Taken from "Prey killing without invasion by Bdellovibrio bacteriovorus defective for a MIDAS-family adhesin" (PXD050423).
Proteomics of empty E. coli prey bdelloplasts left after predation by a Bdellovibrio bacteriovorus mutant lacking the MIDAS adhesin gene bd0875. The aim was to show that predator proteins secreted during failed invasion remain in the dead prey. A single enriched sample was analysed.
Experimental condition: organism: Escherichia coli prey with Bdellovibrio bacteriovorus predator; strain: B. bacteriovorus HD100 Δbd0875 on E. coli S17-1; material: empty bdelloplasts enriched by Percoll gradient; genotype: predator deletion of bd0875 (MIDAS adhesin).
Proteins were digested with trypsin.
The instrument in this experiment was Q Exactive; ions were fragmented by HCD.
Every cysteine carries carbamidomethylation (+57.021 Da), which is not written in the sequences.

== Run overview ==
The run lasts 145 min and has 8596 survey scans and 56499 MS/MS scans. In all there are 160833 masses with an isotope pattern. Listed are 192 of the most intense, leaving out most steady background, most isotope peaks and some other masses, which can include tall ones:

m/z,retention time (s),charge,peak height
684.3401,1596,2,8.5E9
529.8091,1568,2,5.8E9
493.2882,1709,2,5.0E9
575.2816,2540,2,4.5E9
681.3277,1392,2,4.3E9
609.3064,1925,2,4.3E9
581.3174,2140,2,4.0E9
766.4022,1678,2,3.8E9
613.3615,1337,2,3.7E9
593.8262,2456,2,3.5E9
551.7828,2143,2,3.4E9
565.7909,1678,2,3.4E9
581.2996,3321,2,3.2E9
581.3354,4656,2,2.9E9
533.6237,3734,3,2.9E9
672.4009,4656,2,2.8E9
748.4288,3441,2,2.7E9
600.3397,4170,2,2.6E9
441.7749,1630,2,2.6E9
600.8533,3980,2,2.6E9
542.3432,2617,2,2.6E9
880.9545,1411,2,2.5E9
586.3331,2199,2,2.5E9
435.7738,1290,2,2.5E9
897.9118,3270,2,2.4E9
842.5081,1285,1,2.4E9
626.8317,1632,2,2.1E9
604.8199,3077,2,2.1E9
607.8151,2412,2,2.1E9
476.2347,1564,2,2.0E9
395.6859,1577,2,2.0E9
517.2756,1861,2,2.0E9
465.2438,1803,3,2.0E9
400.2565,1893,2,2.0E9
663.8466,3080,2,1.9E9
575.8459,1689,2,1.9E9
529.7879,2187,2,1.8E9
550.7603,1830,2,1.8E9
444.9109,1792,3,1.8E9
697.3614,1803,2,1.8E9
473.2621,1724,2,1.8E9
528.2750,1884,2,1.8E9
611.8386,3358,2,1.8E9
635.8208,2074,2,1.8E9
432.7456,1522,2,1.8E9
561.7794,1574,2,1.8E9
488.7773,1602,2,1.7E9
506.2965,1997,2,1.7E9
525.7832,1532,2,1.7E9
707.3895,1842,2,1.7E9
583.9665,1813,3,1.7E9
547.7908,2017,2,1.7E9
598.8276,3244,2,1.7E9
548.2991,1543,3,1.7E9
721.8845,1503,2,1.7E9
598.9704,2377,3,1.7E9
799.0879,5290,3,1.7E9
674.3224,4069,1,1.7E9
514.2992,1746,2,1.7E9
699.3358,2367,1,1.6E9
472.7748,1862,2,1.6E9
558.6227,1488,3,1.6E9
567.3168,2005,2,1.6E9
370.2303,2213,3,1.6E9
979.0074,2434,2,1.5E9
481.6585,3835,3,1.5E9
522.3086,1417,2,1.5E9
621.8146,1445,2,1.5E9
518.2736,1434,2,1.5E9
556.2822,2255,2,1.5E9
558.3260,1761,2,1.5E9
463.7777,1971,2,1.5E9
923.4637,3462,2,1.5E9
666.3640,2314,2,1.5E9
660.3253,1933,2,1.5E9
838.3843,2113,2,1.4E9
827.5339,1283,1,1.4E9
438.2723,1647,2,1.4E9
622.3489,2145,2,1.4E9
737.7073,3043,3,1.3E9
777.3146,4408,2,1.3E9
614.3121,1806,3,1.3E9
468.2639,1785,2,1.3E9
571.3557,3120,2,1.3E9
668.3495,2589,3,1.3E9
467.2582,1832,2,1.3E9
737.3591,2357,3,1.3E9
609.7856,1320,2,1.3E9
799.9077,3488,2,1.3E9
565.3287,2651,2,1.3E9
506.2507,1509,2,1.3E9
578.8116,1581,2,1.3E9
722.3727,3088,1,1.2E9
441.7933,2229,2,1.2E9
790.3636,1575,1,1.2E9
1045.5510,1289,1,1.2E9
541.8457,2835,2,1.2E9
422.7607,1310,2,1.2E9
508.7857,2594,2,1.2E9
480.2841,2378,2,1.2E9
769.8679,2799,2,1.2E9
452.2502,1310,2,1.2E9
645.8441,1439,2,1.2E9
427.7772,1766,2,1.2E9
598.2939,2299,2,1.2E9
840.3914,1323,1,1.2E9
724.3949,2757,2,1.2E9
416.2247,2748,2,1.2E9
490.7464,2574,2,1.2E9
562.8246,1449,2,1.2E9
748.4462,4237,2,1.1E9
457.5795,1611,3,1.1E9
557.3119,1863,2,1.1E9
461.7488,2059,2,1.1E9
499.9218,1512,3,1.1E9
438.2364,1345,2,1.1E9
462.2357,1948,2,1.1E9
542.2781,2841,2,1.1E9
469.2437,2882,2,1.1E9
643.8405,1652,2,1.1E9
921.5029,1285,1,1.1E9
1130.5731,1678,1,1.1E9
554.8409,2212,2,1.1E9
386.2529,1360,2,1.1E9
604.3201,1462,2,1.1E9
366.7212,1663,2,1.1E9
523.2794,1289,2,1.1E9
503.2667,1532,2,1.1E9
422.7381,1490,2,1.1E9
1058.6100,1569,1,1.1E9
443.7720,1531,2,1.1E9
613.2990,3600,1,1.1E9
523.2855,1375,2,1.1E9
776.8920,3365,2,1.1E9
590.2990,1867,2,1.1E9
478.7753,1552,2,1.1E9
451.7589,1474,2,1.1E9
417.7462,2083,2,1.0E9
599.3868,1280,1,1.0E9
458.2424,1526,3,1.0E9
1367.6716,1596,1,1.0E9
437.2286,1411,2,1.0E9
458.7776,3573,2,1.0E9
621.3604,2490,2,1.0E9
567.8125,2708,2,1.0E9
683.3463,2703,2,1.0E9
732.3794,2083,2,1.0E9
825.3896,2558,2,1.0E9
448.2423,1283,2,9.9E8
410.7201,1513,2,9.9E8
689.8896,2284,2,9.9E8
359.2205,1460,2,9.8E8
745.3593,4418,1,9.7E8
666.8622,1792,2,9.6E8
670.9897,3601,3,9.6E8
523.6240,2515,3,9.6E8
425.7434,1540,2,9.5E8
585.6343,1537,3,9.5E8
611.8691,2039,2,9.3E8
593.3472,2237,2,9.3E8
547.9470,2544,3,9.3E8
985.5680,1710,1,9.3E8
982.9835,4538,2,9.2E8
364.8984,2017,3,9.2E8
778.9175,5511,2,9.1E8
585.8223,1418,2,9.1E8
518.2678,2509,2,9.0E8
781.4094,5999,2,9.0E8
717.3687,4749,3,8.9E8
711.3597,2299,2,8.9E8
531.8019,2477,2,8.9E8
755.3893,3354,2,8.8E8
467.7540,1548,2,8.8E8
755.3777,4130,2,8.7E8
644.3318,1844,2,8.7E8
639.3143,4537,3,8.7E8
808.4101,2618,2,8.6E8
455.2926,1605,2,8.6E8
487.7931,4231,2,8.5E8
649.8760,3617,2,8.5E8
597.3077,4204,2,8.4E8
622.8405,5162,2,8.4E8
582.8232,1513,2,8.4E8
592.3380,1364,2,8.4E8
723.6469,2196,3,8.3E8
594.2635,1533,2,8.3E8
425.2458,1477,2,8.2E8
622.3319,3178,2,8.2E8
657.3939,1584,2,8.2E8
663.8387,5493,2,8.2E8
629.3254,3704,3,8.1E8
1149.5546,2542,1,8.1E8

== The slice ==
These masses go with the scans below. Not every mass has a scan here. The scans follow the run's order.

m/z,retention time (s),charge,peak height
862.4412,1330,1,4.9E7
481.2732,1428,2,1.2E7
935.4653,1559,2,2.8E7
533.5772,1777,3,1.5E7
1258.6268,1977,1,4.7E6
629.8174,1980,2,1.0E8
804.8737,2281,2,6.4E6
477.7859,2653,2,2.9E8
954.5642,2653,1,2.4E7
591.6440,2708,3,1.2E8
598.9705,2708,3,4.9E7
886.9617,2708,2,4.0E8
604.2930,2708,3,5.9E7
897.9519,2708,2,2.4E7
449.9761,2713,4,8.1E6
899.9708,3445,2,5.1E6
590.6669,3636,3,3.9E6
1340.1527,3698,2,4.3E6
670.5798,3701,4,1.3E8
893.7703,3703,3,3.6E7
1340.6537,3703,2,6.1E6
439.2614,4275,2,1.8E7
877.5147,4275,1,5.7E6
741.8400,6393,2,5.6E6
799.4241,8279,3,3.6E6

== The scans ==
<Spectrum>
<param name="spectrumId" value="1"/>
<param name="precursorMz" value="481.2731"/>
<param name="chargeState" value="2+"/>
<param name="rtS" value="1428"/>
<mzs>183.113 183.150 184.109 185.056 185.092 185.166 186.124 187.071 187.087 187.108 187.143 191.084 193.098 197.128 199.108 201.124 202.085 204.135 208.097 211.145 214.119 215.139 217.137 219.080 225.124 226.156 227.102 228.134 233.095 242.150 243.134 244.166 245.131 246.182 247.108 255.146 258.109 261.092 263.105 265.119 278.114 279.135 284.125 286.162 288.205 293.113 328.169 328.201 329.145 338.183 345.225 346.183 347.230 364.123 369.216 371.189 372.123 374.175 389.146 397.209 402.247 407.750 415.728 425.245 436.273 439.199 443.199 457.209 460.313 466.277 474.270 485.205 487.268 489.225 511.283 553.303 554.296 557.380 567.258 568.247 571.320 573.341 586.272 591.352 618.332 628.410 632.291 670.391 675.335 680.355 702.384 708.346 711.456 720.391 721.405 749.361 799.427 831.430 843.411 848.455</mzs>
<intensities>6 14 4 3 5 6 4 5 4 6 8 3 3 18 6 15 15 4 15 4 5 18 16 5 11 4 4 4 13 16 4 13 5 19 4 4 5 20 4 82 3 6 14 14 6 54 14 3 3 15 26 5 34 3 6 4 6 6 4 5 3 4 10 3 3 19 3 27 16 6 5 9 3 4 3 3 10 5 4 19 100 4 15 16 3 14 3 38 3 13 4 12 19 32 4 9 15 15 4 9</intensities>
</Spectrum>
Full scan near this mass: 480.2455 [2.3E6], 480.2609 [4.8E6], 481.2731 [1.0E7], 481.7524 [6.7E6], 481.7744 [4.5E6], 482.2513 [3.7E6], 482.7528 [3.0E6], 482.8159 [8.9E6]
Peptide call: LQEMLTVK, very high
Peak assignments: b2-NH3 225.124; b2 242.150; y2 246.182; y3 347.230; b3 371.189; y7-H2O++ 415.728; y4 460.313; b4-NH3 485.205; y5-H2O 573.341; y5 591.352; y6-H2O 702.384; y6 720.391; y7-NH3 831.430; y7 848.455

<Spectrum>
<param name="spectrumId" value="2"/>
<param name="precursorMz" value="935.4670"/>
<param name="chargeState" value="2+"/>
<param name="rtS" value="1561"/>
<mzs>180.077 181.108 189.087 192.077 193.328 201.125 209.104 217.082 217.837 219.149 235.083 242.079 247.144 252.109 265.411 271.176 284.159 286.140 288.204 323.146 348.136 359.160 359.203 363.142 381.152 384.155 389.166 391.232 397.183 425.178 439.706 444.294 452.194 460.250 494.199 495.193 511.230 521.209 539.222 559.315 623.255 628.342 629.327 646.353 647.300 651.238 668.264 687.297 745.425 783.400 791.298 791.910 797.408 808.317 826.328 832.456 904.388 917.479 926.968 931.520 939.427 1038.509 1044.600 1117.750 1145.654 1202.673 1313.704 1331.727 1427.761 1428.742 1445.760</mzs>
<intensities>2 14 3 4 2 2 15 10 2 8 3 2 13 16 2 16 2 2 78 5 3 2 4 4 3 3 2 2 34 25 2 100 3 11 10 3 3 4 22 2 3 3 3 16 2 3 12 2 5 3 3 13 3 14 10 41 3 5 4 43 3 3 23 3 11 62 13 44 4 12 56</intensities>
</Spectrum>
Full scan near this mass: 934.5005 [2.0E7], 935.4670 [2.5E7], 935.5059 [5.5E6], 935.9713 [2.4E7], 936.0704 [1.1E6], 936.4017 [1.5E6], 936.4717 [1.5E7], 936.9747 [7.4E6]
Peptide call: SEAHNEGTIVSVSDGVIR, very high
Peak assignments: int(AH-CO) 181.108; a2 189.087; int(AH) 209.104; b2 217.082; int(HN) 252.109; y2-NH3 271.176; y2 288.204; int(AHN) 323.146; int(HNE-H2O) 363.142; int(HNE) 381.152; int(SVSD) 389.166; a4 397.183; b4 425.178; y4 444.294; b10-NH3++ 511.230; b5-H2O 521.209; b5 539.222; y5 559.315; y6-H2O 628.342; y6-NH3 629.327; y6 646.353; b13-H2O++ 647.300; b6-NH3 651.238; b6 668.264; y7 745.425; y15-NH3++ 783.400; y15++ 791.910; b8-H2O 808.317; b8 826.328; y8 832.456; y9 931.520; b9 939.427; y10 1044.600; y11 1145.654; y12 1202.673; y13-H2O 1313.704; y13 1331.727; y14-H2O 1427.761; y14-NH3 1428.742; y14 1445.760

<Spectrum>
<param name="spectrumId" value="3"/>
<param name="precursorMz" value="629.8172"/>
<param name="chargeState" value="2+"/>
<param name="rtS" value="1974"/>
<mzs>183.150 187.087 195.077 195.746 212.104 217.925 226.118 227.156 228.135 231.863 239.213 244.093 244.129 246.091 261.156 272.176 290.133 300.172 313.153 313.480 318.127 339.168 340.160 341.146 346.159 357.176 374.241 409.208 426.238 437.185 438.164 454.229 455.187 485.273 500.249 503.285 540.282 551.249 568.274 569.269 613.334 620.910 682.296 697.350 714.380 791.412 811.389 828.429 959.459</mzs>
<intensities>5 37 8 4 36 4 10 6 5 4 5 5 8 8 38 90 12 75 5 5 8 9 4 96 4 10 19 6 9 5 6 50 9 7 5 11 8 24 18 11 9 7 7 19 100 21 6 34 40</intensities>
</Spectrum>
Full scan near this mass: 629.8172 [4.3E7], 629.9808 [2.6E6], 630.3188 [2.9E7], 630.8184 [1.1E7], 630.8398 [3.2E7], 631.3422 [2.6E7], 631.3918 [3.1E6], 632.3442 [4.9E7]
Peptide call: IWMNPNELNK, very high
Peak assignments: int(NP) 212.104; int(LN) 228.135; int(NE) 244.093; y2-NH3 244.129; int(MN) 246.091; y2 261.156; a2 272.176; int(WM-CO) 290.133; b2 300.172; int(WM) 318.127; int(NEL-H2O) 339.168; int(PNE) 341.146; int(NEL) 357.176; y3 374.241; int(PNEL) 454.229; int(NPNE) 455.187; y4-H2O 485.273; y4 503.285; int(PNELN) 568.274; y6-NH3 697.350; y6 714.380; y7 828.429; y8 959.459

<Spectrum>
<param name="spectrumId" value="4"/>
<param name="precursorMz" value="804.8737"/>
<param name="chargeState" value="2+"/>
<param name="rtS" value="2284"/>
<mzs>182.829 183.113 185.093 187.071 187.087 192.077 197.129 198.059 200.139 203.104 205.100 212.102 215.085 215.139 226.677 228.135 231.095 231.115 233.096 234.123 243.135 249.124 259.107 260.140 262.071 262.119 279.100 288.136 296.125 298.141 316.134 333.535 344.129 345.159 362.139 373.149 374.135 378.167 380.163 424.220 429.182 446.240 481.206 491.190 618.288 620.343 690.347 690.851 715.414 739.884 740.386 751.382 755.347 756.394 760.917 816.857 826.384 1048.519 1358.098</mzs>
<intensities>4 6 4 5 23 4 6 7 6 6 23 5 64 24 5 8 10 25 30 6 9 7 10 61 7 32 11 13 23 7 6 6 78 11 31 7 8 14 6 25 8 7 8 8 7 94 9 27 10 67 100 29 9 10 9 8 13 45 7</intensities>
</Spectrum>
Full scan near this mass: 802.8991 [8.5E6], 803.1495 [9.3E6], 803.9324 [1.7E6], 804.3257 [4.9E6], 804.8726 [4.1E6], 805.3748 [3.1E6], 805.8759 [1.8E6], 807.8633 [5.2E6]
Peptide call: TWGESPAEMPVGGYK, high
Peak assignments: a2 260.140; b2 288.136; int(PAE) 298.141; b3 345.159; int(WGE) 373.149; y4 424.220; int(PAEM) 429.182; y6 620.343; y7 751.382; y10 1048.519

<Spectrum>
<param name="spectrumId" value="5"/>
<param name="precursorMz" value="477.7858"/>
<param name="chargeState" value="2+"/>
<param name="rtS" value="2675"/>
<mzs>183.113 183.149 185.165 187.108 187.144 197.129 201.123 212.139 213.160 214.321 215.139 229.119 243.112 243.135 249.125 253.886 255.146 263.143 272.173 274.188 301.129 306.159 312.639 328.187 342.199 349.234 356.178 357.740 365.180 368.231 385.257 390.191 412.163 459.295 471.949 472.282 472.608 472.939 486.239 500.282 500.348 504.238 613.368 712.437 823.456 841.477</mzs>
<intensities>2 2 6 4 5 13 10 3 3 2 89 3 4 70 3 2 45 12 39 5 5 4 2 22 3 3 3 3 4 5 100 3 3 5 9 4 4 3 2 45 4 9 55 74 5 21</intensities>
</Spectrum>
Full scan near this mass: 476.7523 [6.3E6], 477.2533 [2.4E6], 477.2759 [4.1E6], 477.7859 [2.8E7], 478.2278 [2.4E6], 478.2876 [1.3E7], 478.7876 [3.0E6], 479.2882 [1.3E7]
Peptide call: LEVLDIPR, very high
Peak assignments: int(VL-CO) 185.165; int(EV-CO) 201.123; int(VL) 213.160; a2 215.139; int(EV) 229.119; b2 243.135; y2-NH3 255.146; y2 272.173; int(VLD) 328.187; b3 342.199; y3-NH3 368.231; y3 385.257; y4 500.282; y5 613.368; y6 712.437; y7 841.477

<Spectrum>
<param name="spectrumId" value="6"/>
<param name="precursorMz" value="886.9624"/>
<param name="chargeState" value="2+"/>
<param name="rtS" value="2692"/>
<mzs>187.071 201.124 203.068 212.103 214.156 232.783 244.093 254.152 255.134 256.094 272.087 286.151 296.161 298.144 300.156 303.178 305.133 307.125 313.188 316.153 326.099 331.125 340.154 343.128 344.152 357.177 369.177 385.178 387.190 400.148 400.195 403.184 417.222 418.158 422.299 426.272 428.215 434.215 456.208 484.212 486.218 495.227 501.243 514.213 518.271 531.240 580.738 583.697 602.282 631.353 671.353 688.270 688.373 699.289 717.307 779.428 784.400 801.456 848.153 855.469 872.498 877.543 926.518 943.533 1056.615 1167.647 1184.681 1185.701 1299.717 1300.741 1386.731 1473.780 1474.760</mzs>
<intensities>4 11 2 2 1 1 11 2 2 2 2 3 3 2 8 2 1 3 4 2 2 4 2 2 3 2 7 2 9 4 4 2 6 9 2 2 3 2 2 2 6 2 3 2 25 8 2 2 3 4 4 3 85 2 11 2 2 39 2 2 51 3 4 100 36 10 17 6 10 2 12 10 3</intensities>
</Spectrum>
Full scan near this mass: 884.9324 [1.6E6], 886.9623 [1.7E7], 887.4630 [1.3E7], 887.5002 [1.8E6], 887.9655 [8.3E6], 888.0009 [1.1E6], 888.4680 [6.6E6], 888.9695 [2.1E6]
Peptide call: ADISSDQIAAIGITNQR, very high
Peak assignments: b2 187.071; int(IS) 201.124; int(SD) 203.068; int(DQ) 244.093; y2-NH3 286.151; b3 300.156; y2 303.178; int(QIA) 313.188; int(DIS) 316.153; int(SDQ) 331.125; int(DQI) 357.177; b4-H2O 369.177; b4 387.190; y3-NH3 400.195; int(DISS) 403.184; y3 417.222; int(SSDQ) 418.158; int(DQIA) 428.215; b5-H2O 456.208; y4-NH3 501.243; y4 518.271; y5 631.353; y6-NH3 671.353; y6 688.373; b7-H2O 699.289; b7 717.307; y7 801.456; y8-NH3 855.469; y8 872.498; y9-NH3 926.518; y9 943.533; y10 1056.615; y11-NH3 1167.647; y11 1184.681; y12 1299.717; y13 1386.731; y14 1473.780

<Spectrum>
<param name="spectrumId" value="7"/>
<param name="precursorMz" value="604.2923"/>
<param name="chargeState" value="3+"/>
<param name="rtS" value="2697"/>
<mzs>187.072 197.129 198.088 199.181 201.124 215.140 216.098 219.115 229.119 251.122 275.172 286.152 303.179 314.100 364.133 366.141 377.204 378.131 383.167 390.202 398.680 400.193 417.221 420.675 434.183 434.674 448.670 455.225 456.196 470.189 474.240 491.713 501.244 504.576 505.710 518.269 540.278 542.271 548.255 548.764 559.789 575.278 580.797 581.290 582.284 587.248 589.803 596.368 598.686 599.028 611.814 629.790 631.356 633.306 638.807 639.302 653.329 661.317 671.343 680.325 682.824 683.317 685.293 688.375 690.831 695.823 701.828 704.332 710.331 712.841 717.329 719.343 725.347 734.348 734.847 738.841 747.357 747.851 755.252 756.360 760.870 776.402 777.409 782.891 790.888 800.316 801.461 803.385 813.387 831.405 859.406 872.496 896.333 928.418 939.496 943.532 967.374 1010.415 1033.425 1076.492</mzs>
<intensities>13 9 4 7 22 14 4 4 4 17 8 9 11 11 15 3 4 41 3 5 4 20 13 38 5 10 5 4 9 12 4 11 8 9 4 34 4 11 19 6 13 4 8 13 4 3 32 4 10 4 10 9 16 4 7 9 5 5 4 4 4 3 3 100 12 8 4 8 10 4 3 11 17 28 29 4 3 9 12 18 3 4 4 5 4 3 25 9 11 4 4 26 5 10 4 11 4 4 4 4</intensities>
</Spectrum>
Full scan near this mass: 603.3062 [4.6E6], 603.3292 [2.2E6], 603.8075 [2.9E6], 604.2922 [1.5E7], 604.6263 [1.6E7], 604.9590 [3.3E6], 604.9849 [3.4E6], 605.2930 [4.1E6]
Relative to scan 6, the neutral mass is about 37.94 Da heavier. Recurring here: scan 6's y2, y3, y4, y5, y6, y7, y8 and y9. Moved by the same mass: scan 6's b7 to 755.252.
Peptide call: ADISSDQIAAIGITNQR with a calcium ion in place of two protons (+37.947 Da); the site is not settled, high
Peak assignments: b2 187.072; y4-NH3++ 251.122; y2-NH3 286.152; y2 303.179; y3-NH3 400.193; y3 417.221; y4-NH3 501.244; y14+++ 504.576; y4 518.269; y15+++ 542.271; y5 631.356; y6-NH3 671.343; y6 688.375; y13-NH3++ 704.332; y13++ 712.841; y14-H2O++ 747.357; y14-NH3++ 747.851; b7 755.252; y14++ 756.360; y7 801.461; y8 872.496; y9 943.532; b10 1010.415

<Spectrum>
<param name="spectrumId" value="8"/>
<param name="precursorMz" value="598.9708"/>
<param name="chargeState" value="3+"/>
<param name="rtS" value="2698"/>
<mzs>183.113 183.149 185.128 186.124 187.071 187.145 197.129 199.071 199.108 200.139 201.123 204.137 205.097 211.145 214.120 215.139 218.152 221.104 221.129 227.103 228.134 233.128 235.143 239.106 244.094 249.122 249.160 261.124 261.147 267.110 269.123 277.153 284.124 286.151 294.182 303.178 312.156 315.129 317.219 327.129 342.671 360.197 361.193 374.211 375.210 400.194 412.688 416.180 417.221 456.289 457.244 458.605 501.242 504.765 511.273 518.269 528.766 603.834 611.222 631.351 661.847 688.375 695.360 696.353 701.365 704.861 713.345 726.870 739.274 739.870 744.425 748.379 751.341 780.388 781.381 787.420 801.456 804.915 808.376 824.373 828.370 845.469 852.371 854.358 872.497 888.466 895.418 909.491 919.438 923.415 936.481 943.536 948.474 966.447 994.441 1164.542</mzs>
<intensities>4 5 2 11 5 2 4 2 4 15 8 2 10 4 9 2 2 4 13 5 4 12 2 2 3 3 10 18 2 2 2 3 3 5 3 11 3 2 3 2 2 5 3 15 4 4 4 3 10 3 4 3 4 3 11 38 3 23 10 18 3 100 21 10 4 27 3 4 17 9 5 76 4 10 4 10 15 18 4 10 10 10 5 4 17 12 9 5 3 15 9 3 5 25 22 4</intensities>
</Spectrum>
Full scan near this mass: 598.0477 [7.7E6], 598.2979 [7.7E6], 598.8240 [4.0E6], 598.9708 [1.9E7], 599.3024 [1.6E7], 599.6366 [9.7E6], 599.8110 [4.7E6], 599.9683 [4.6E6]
Against scan 6, this peptide measures about 21.98 Da heavier. The peaks in common include scan 6's y2, y3, y4, y5, y6, y7, y8 and y9. Shifted by that mass: that scan's b7 to 739.274.
Peptide call: ADISSDQIAAIGITNQR with a sodium ion in place of a proton (+21.982 Da) (unlocalised), high
Peak assignments: int(IS-H2O) 183.113; int(IA) 185.128; b2 187.071; int(IT-CO) 187.145; int(IT-H2O) 197.129; int(IS) 201.123; int(IT) 215.139; y2-NH3 286.151; y2 303.178; y3-NH3 400.194; y3 417.221; int(ITNQ) 457.244; y4-NH3 501.242; y4 518.269; b6 611.222; y5 631.351; y6 688.375; y13-NH3++ 696.353; y13++ 704.861; b7 739.274; y14-NH3++ 739.870; y14++ 748.379; y7 801.456; y15++ 804.915; a8 824.373; b8 852.371; y8 872.497; a9 895.418; b9 923.415; y9 943.536; a10 966.447; b10 994.441; b12 1164.542

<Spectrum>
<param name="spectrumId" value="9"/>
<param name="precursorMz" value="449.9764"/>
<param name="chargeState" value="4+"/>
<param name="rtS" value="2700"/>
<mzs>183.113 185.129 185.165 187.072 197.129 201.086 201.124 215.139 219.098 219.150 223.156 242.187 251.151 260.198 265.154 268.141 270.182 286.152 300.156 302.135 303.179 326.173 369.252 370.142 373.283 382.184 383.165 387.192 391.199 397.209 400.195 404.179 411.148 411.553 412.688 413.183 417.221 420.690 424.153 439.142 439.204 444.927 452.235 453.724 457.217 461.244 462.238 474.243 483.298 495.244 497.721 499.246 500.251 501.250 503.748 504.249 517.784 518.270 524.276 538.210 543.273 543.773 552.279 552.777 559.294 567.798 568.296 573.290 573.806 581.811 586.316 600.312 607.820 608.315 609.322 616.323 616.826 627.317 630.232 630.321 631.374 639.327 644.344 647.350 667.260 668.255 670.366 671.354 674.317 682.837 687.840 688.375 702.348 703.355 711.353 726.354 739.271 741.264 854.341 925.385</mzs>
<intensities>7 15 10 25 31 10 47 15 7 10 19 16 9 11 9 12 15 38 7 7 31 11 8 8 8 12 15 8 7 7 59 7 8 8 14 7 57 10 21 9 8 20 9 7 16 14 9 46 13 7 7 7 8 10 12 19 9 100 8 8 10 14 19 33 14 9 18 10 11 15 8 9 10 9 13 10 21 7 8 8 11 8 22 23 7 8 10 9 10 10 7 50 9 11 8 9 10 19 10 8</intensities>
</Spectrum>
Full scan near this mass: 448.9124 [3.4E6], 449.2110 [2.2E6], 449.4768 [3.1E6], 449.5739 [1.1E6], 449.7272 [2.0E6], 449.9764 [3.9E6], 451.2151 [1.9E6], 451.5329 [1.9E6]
Relative to scan 6, the neutral mass is about 23.97 Da heavier. Shared peaks include that scan's b2, b3, b4, y2, y3, y4 and y6. Moved by the same mass: that scan's b7 to 741.264.
Peptide call: ADISSDQIAAIGITNQR + an aluminium ion in place of three protons (+23.958 Da) (site open), high
Peak assignments: b2 187.072; y2-NH3 286.152; b3 300.156; y2 303.179; int(IAAI) 369.252; b4 387.192; y3-NH3 400.195; y3 417.221; y4 518.270; y6-H2O 670.366; y6-NH3 671.354; y6 688.375; b7 741.264; b8 854.341; b9 925.385

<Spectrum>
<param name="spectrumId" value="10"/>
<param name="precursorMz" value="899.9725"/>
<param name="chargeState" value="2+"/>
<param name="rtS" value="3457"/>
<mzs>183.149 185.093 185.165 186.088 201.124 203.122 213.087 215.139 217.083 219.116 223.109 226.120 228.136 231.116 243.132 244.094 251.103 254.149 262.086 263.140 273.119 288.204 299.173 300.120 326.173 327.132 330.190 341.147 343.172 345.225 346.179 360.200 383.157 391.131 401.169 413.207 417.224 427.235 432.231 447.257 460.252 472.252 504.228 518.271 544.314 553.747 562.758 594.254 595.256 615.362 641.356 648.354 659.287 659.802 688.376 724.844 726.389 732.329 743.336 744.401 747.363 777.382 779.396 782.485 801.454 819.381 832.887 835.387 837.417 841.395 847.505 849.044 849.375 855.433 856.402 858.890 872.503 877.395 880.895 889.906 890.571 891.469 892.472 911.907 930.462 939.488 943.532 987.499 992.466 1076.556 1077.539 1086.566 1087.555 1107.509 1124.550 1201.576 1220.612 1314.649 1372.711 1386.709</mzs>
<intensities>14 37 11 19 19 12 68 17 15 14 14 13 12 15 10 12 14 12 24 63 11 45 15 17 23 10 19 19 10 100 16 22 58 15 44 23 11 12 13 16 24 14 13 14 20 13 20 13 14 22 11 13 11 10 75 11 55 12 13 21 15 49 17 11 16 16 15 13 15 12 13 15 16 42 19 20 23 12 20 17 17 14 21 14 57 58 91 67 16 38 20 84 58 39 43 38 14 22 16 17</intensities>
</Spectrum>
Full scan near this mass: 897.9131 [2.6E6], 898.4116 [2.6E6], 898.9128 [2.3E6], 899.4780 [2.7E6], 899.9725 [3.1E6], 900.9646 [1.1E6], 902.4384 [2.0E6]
Against scan 6, this peptide measures about 26.02 Da heavier. The peaks in common include scan 6's y3, y4, y6, y7, y8, y9 and y13. Moved by the same mass: that scan's b2 to 213.087, b3 to 326.173, b4 to 413.207.
Peptide call: [Delta:H(2)C(2)]-ADISSDQIAAIGITNQR, high
Peak assignments: a2 185.093; b2 213.087; b3 326.173; b4 413.207; y3 417.224; y4 518.271; y12-H2O++ 641.356; y6 688.376; y7 801.454; b8 856.402; y8 872.503; precursor-NH3++ 891.469; y9 943.532; y13 1386.709

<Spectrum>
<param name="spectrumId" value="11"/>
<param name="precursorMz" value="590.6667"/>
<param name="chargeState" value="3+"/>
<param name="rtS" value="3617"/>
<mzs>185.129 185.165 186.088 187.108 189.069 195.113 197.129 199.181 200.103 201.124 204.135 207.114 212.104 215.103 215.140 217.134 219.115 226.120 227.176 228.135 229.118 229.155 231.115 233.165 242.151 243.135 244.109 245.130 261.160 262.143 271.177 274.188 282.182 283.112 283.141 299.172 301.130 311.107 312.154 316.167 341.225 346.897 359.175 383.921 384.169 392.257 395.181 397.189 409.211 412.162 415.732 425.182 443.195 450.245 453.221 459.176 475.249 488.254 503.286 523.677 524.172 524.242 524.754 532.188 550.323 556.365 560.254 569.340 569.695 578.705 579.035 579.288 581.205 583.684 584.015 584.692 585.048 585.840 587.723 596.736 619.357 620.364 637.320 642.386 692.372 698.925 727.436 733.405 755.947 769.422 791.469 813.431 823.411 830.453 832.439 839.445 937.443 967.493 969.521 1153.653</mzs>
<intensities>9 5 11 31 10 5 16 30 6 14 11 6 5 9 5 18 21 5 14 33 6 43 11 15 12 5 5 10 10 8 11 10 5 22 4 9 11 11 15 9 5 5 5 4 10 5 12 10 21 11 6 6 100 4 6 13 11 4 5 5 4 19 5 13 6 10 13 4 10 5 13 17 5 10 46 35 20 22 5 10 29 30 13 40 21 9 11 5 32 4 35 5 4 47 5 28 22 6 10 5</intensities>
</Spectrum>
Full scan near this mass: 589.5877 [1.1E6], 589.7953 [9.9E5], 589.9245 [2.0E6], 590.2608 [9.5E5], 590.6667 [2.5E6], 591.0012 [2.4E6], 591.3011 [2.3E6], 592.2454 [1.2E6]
Peptide call: GMAGGLIAIRPPVGSAFR, very high
Peak assignments: b2 189.069; y8++ 415.732; y10++ 550.323; y11++ 585.840; y12++ 642.386; y13++ 698.925; y14++ 727.436; y7 733.405; y15++ 755.947; y16++ 791.469; y8-NH3 813.431; y8 830.453; y9-NH3 969.521; y11-NH3 1153.653
Apparently also in the isolation window: DVQFIEQFR, charge 2, m/z 591.30; its peaks: b2 215.103; y3 450.245; y4 579.288; y5 692.372; y6 839.445

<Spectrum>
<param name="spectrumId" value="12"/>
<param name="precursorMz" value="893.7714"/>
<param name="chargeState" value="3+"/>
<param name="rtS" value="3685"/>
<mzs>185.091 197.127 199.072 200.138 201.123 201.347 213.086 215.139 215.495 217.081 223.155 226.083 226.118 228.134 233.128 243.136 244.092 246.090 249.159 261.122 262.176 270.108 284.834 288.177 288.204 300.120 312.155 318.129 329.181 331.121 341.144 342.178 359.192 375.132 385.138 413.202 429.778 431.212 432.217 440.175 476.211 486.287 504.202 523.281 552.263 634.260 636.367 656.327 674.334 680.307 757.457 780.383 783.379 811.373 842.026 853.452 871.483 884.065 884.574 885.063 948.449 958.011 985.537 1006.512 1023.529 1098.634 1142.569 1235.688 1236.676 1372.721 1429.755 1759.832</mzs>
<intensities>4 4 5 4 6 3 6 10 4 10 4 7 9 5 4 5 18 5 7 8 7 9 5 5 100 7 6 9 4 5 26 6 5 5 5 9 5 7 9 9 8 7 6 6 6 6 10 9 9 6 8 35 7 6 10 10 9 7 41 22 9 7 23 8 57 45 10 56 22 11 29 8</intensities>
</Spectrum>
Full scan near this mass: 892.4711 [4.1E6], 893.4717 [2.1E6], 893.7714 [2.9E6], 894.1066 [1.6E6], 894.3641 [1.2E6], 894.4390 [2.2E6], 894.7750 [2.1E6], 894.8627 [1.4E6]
Peptide call: ASENMTPQDYIGHHLNNLQLDLR, high
Peak assignments: int(SE-H2O) 199.072; int(LN-CO) 200.138; int(SE) 217.081; int(EN-H2O) 226.083; int(PQ) 226.118; int(LN) 228.134; int(EN) 244.092; int(NM) 246.090; b3-H2O 270.108; y2 288.204; int(PQD) 341.144; int(LNN) 342.178; int(ENM) 375.132; b4-NH3 385.138; b6 634.260; y6 757.457; y14++ 853.452; y7 871.483; y8 985.537; y17++ 1023.529; y9 1098.634; y10 1235.688; y11 1372.721; y12 1429.755

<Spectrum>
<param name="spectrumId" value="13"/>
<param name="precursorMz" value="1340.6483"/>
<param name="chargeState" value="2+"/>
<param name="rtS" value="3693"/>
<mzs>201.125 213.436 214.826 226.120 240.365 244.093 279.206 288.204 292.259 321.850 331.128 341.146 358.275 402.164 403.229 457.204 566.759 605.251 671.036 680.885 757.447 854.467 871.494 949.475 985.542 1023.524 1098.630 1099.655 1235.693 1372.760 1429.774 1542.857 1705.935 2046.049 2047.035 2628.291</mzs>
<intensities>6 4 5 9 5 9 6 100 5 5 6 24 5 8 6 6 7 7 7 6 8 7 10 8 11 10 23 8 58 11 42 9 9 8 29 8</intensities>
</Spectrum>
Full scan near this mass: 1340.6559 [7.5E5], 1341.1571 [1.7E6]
Peptide call: ASENMTPQDYIGHHLNNLQLDLR at M+1, moderate; or ASENMTPQ[Deamidated]DYIGHHLNNLQLDLR, very low
The extra dalton could be deamidation or an isotope peak.
Peak assignments under the best match: int(PQ) 226.120; int(EN) 244.093; y2 288.204; int(SEN) 331.128; int(PQD) 341.146; b4 402.164; y3 403.229; y6 757.447; y7-NH3 854.467; y7 871.494; y8 985.542; y17++ 1023.524; y9 1098.630; y10 1235.693; y11 1372.760; y12 1429.774; y13 1542.857; y14 1705.935; y17 2046.049; y17 iso1 2047.035

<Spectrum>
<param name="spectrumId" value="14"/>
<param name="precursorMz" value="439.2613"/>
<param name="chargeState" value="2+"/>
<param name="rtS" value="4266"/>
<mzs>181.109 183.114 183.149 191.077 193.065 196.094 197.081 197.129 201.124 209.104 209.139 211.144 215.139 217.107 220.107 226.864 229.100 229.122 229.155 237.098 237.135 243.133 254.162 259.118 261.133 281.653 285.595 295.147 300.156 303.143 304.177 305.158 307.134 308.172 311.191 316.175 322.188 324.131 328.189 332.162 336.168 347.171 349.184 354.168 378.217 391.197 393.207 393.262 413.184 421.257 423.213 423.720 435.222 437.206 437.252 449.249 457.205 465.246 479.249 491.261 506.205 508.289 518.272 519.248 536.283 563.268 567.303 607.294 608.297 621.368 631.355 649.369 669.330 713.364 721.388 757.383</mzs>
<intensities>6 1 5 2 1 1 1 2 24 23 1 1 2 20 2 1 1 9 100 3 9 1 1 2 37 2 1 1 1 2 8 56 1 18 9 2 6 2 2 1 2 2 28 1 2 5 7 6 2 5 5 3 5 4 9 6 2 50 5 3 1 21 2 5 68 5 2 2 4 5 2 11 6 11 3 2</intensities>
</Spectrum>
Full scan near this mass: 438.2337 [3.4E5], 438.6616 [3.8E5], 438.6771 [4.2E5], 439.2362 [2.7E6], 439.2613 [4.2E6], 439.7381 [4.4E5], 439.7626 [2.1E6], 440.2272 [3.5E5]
Peptide call: DLVHAIPL, high
Peak assignments: a2 201.124; y2-H2O 211.144; b2 229.122; y2 229.155; int(VHA) 308.172; int(HAI) 322.188; b3 328.189; int(LVHA) 421.257; a4 437.252; b4 465.246; a5 508.289; b5-H2O 518.272; b5 536.283; b6-H2O 631.355; b6 649.369

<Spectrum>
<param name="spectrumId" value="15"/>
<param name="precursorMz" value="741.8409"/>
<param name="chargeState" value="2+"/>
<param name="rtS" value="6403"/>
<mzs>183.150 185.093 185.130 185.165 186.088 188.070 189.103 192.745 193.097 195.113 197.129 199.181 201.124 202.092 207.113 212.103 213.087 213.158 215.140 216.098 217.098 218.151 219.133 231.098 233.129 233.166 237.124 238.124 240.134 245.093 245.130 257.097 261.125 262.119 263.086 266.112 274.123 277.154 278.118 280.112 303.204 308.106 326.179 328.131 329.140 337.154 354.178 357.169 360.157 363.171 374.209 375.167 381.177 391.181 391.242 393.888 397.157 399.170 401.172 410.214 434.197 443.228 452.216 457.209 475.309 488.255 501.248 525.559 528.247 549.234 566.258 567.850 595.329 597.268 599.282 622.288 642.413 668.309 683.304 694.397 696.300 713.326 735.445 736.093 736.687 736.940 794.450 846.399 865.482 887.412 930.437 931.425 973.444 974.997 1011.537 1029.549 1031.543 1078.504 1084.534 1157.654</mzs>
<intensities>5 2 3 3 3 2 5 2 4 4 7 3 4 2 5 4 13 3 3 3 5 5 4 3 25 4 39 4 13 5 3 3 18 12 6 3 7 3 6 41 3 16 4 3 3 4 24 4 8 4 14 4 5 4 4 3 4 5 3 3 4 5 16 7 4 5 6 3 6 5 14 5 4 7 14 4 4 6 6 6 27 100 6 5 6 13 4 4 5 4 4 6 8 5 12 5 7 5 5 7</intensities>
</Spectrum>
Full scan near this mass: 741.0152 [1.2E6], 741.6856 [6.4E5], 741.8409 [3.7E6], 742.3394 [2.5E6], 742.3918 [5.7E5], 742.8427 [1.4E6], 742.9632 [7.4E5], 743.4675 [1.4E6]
Peptide call: FPDPAANPYLCFA, very high
Peak assignments: y2 237.124; int(PAA) 240.134; b2 245.130; int(PAAN) 354.178; b3 360.157; int(PYL) 374.209; int(NPY) 375.167; int(PDPA) 381.177; y3 397.157; int(PDPAA) 452.216; b4 457.209; int(NPYL) 488.255; b5 528.247; int(PDPAAN) 566.258; b6 599.282; b7-NH3 696.300; b7 713.326; b9 973.444

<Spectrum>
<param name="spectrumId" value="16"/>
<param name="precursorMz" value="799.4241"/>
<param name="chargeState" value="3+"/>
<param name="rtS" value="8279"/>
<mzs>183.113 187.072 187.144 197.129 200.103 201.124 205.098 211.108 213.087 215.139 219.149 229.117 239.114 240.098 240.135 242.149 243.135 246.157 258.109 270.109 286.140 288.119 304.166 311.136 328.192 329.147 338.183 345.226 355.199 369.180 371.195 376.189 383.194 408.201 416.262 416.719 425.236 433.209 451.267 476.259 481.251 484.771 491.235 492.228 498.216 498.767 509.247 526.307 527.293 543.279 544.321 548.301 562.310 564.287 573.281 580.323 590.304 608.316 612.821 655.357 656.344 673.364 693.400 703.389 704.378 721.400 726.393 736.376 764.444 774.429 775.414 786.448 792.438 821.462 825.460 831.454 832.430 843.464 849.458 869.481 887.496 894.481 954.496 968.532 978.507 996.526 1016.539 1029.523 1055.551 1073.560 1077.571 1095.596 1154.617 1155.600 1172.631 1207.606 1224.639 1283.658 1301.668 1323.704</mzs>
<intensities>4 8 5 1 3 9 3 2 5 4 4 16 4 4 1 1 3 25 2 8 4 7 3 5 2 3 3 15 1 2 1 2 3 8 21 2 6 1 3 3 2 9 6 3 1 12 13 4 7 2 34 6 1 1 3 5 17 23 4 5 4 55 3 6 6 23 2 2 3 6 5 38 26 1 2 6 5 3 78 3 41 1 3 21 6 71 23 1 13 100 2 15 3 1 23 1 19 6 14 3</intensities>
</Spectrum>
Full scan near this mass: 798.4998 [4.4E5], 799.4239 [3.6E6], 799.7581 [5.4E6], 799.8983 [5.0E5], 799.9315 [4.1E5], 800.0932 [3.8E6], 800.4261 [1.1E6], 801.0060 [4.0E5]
Peptide call: NGVHTVLAGFVEVGETLEQAVAR, very high
Peak assignments: int(TV-H2O) 183.113; int(GE) 187.072; int(TL-CO) 187.144; int(TL-H2O) 197.129; int(QA) 200.103; int(TV) 201.124; int(GF) 205.098; int(VE-H2O) 211.108; int(TL) 215.139; int(VE) 229.117; int(HT) 239.114; int(EQ-H2O) 240.098; int(LAG) 242.149; int(LE) 243.135; y2 246.157; int(EQ) 258.109; int(GET-H2O) 270.109; int(EVG) 286.140; int(GET) 288.119; int(GFV) 304.166; int(EQA-H2O) 311.136; int(EQA) 329.147; int(VHT) 338.183; y3 345.226; int(LEQ) 371.195; int(FVE) 376.189; b4 408.201; y4 416.262; b9-NH3++ 416.719; b9++ 425.236; int(GFVE) 433.209; int(HTVL) 451.267; a5 481.251; b5-H2O 491.235; b10++ 498.767; b5 509.247; y5-NH3 527.293; y5 544.321; b11++ 548.301; a6 580.323; b6-H2O 590.304; b6 608.316; b12++ 612.821; y6-H2O 655.357; y6 673.364; b7-H2O 703.389; b7-NH3 704.378; b7 721.400; a8 764.444; b8-H2O 774.429; b8-NH3 775.414; y7 786.448; b8 792.438; a9 821.462; b9-H2O 831.454; b9-NH3 832.430; b9 849.458; y8-H2O 869.481; y8 887.496; a10 968.532; b10 996.526; y9 1016.539; y10-H2O 1055.551; y10 1073.560; b11 1095.596; y11-H2O 1154.617; y11-NH3 1155.600; y11 1172.631; b12-NH3 1207.606; b12 1224.639; y12-H2O 1283.658; y12 1301.668; b13 1323.704

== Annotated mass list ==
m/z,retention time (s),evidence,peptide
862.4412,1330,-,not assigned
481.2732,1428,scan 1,LQEMLTVK
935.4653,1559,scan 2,SEAHNEGTIVSVSDGVIR
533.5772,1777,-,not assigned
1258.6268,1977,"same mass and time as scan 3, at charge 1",IWMNPNELNK
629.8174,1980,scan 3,IWMNPNELNK
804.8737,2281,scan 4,TWGESPAEMPVGGYK
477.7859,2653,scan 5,LEVLDIPR
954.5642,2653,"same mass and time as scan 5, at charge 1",LEVLDIPR
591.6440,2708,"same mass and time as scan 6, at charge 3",ADISSDQIAAIGITNQR
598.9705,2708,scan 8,"ADISSDQIAAIGITNQR and a sodium ion in place of a proton (+21.982 Da), position not fixed by the fragments"
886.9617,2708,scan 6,ADISSDQIAAIGITNQR
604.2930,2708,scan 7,"ADISSDQIAAIGITNQR, carrying a calcium ion in place of two protons (+37.947 Da) at an undetermined site"
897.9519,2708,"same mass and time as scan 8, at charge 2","ADISSDQIAAIGITNQR and a sodium ion in place of a proton (+21.982 Da), position not fixed by the fragments"
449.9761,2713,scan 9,ADISSDQIAAIGITNQR + an aluminium ion in place of three protons (+23.958 Da) (site open)
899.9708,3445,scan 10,[Delta:H(2)C(2)]-ADISSDQIAAIGITNQR
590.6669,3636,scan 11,GMAGGLIAIRPPVGSAFR
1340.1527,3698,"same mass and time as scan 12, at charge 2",ASENMTPQDYIGHHLNNLQLDLR
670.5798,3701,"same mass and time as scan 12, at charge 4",ASENMTPQDYIGHHLNNLQLDLR
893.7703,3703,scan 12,ASENMTPQDYIGHHLNNLQLDLR
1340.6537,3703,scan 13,ASENMTPQDYIGHHLNNLQLDLR at M+1 (uncertain)
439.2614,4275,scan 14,DLVHAIPL
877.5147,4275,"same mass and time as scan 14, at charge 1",DLVHAIPL
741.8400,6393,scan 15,FPDPAANPYLCFA
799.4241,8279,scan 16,NGVHTVLAGFVEVGETLEQAVAR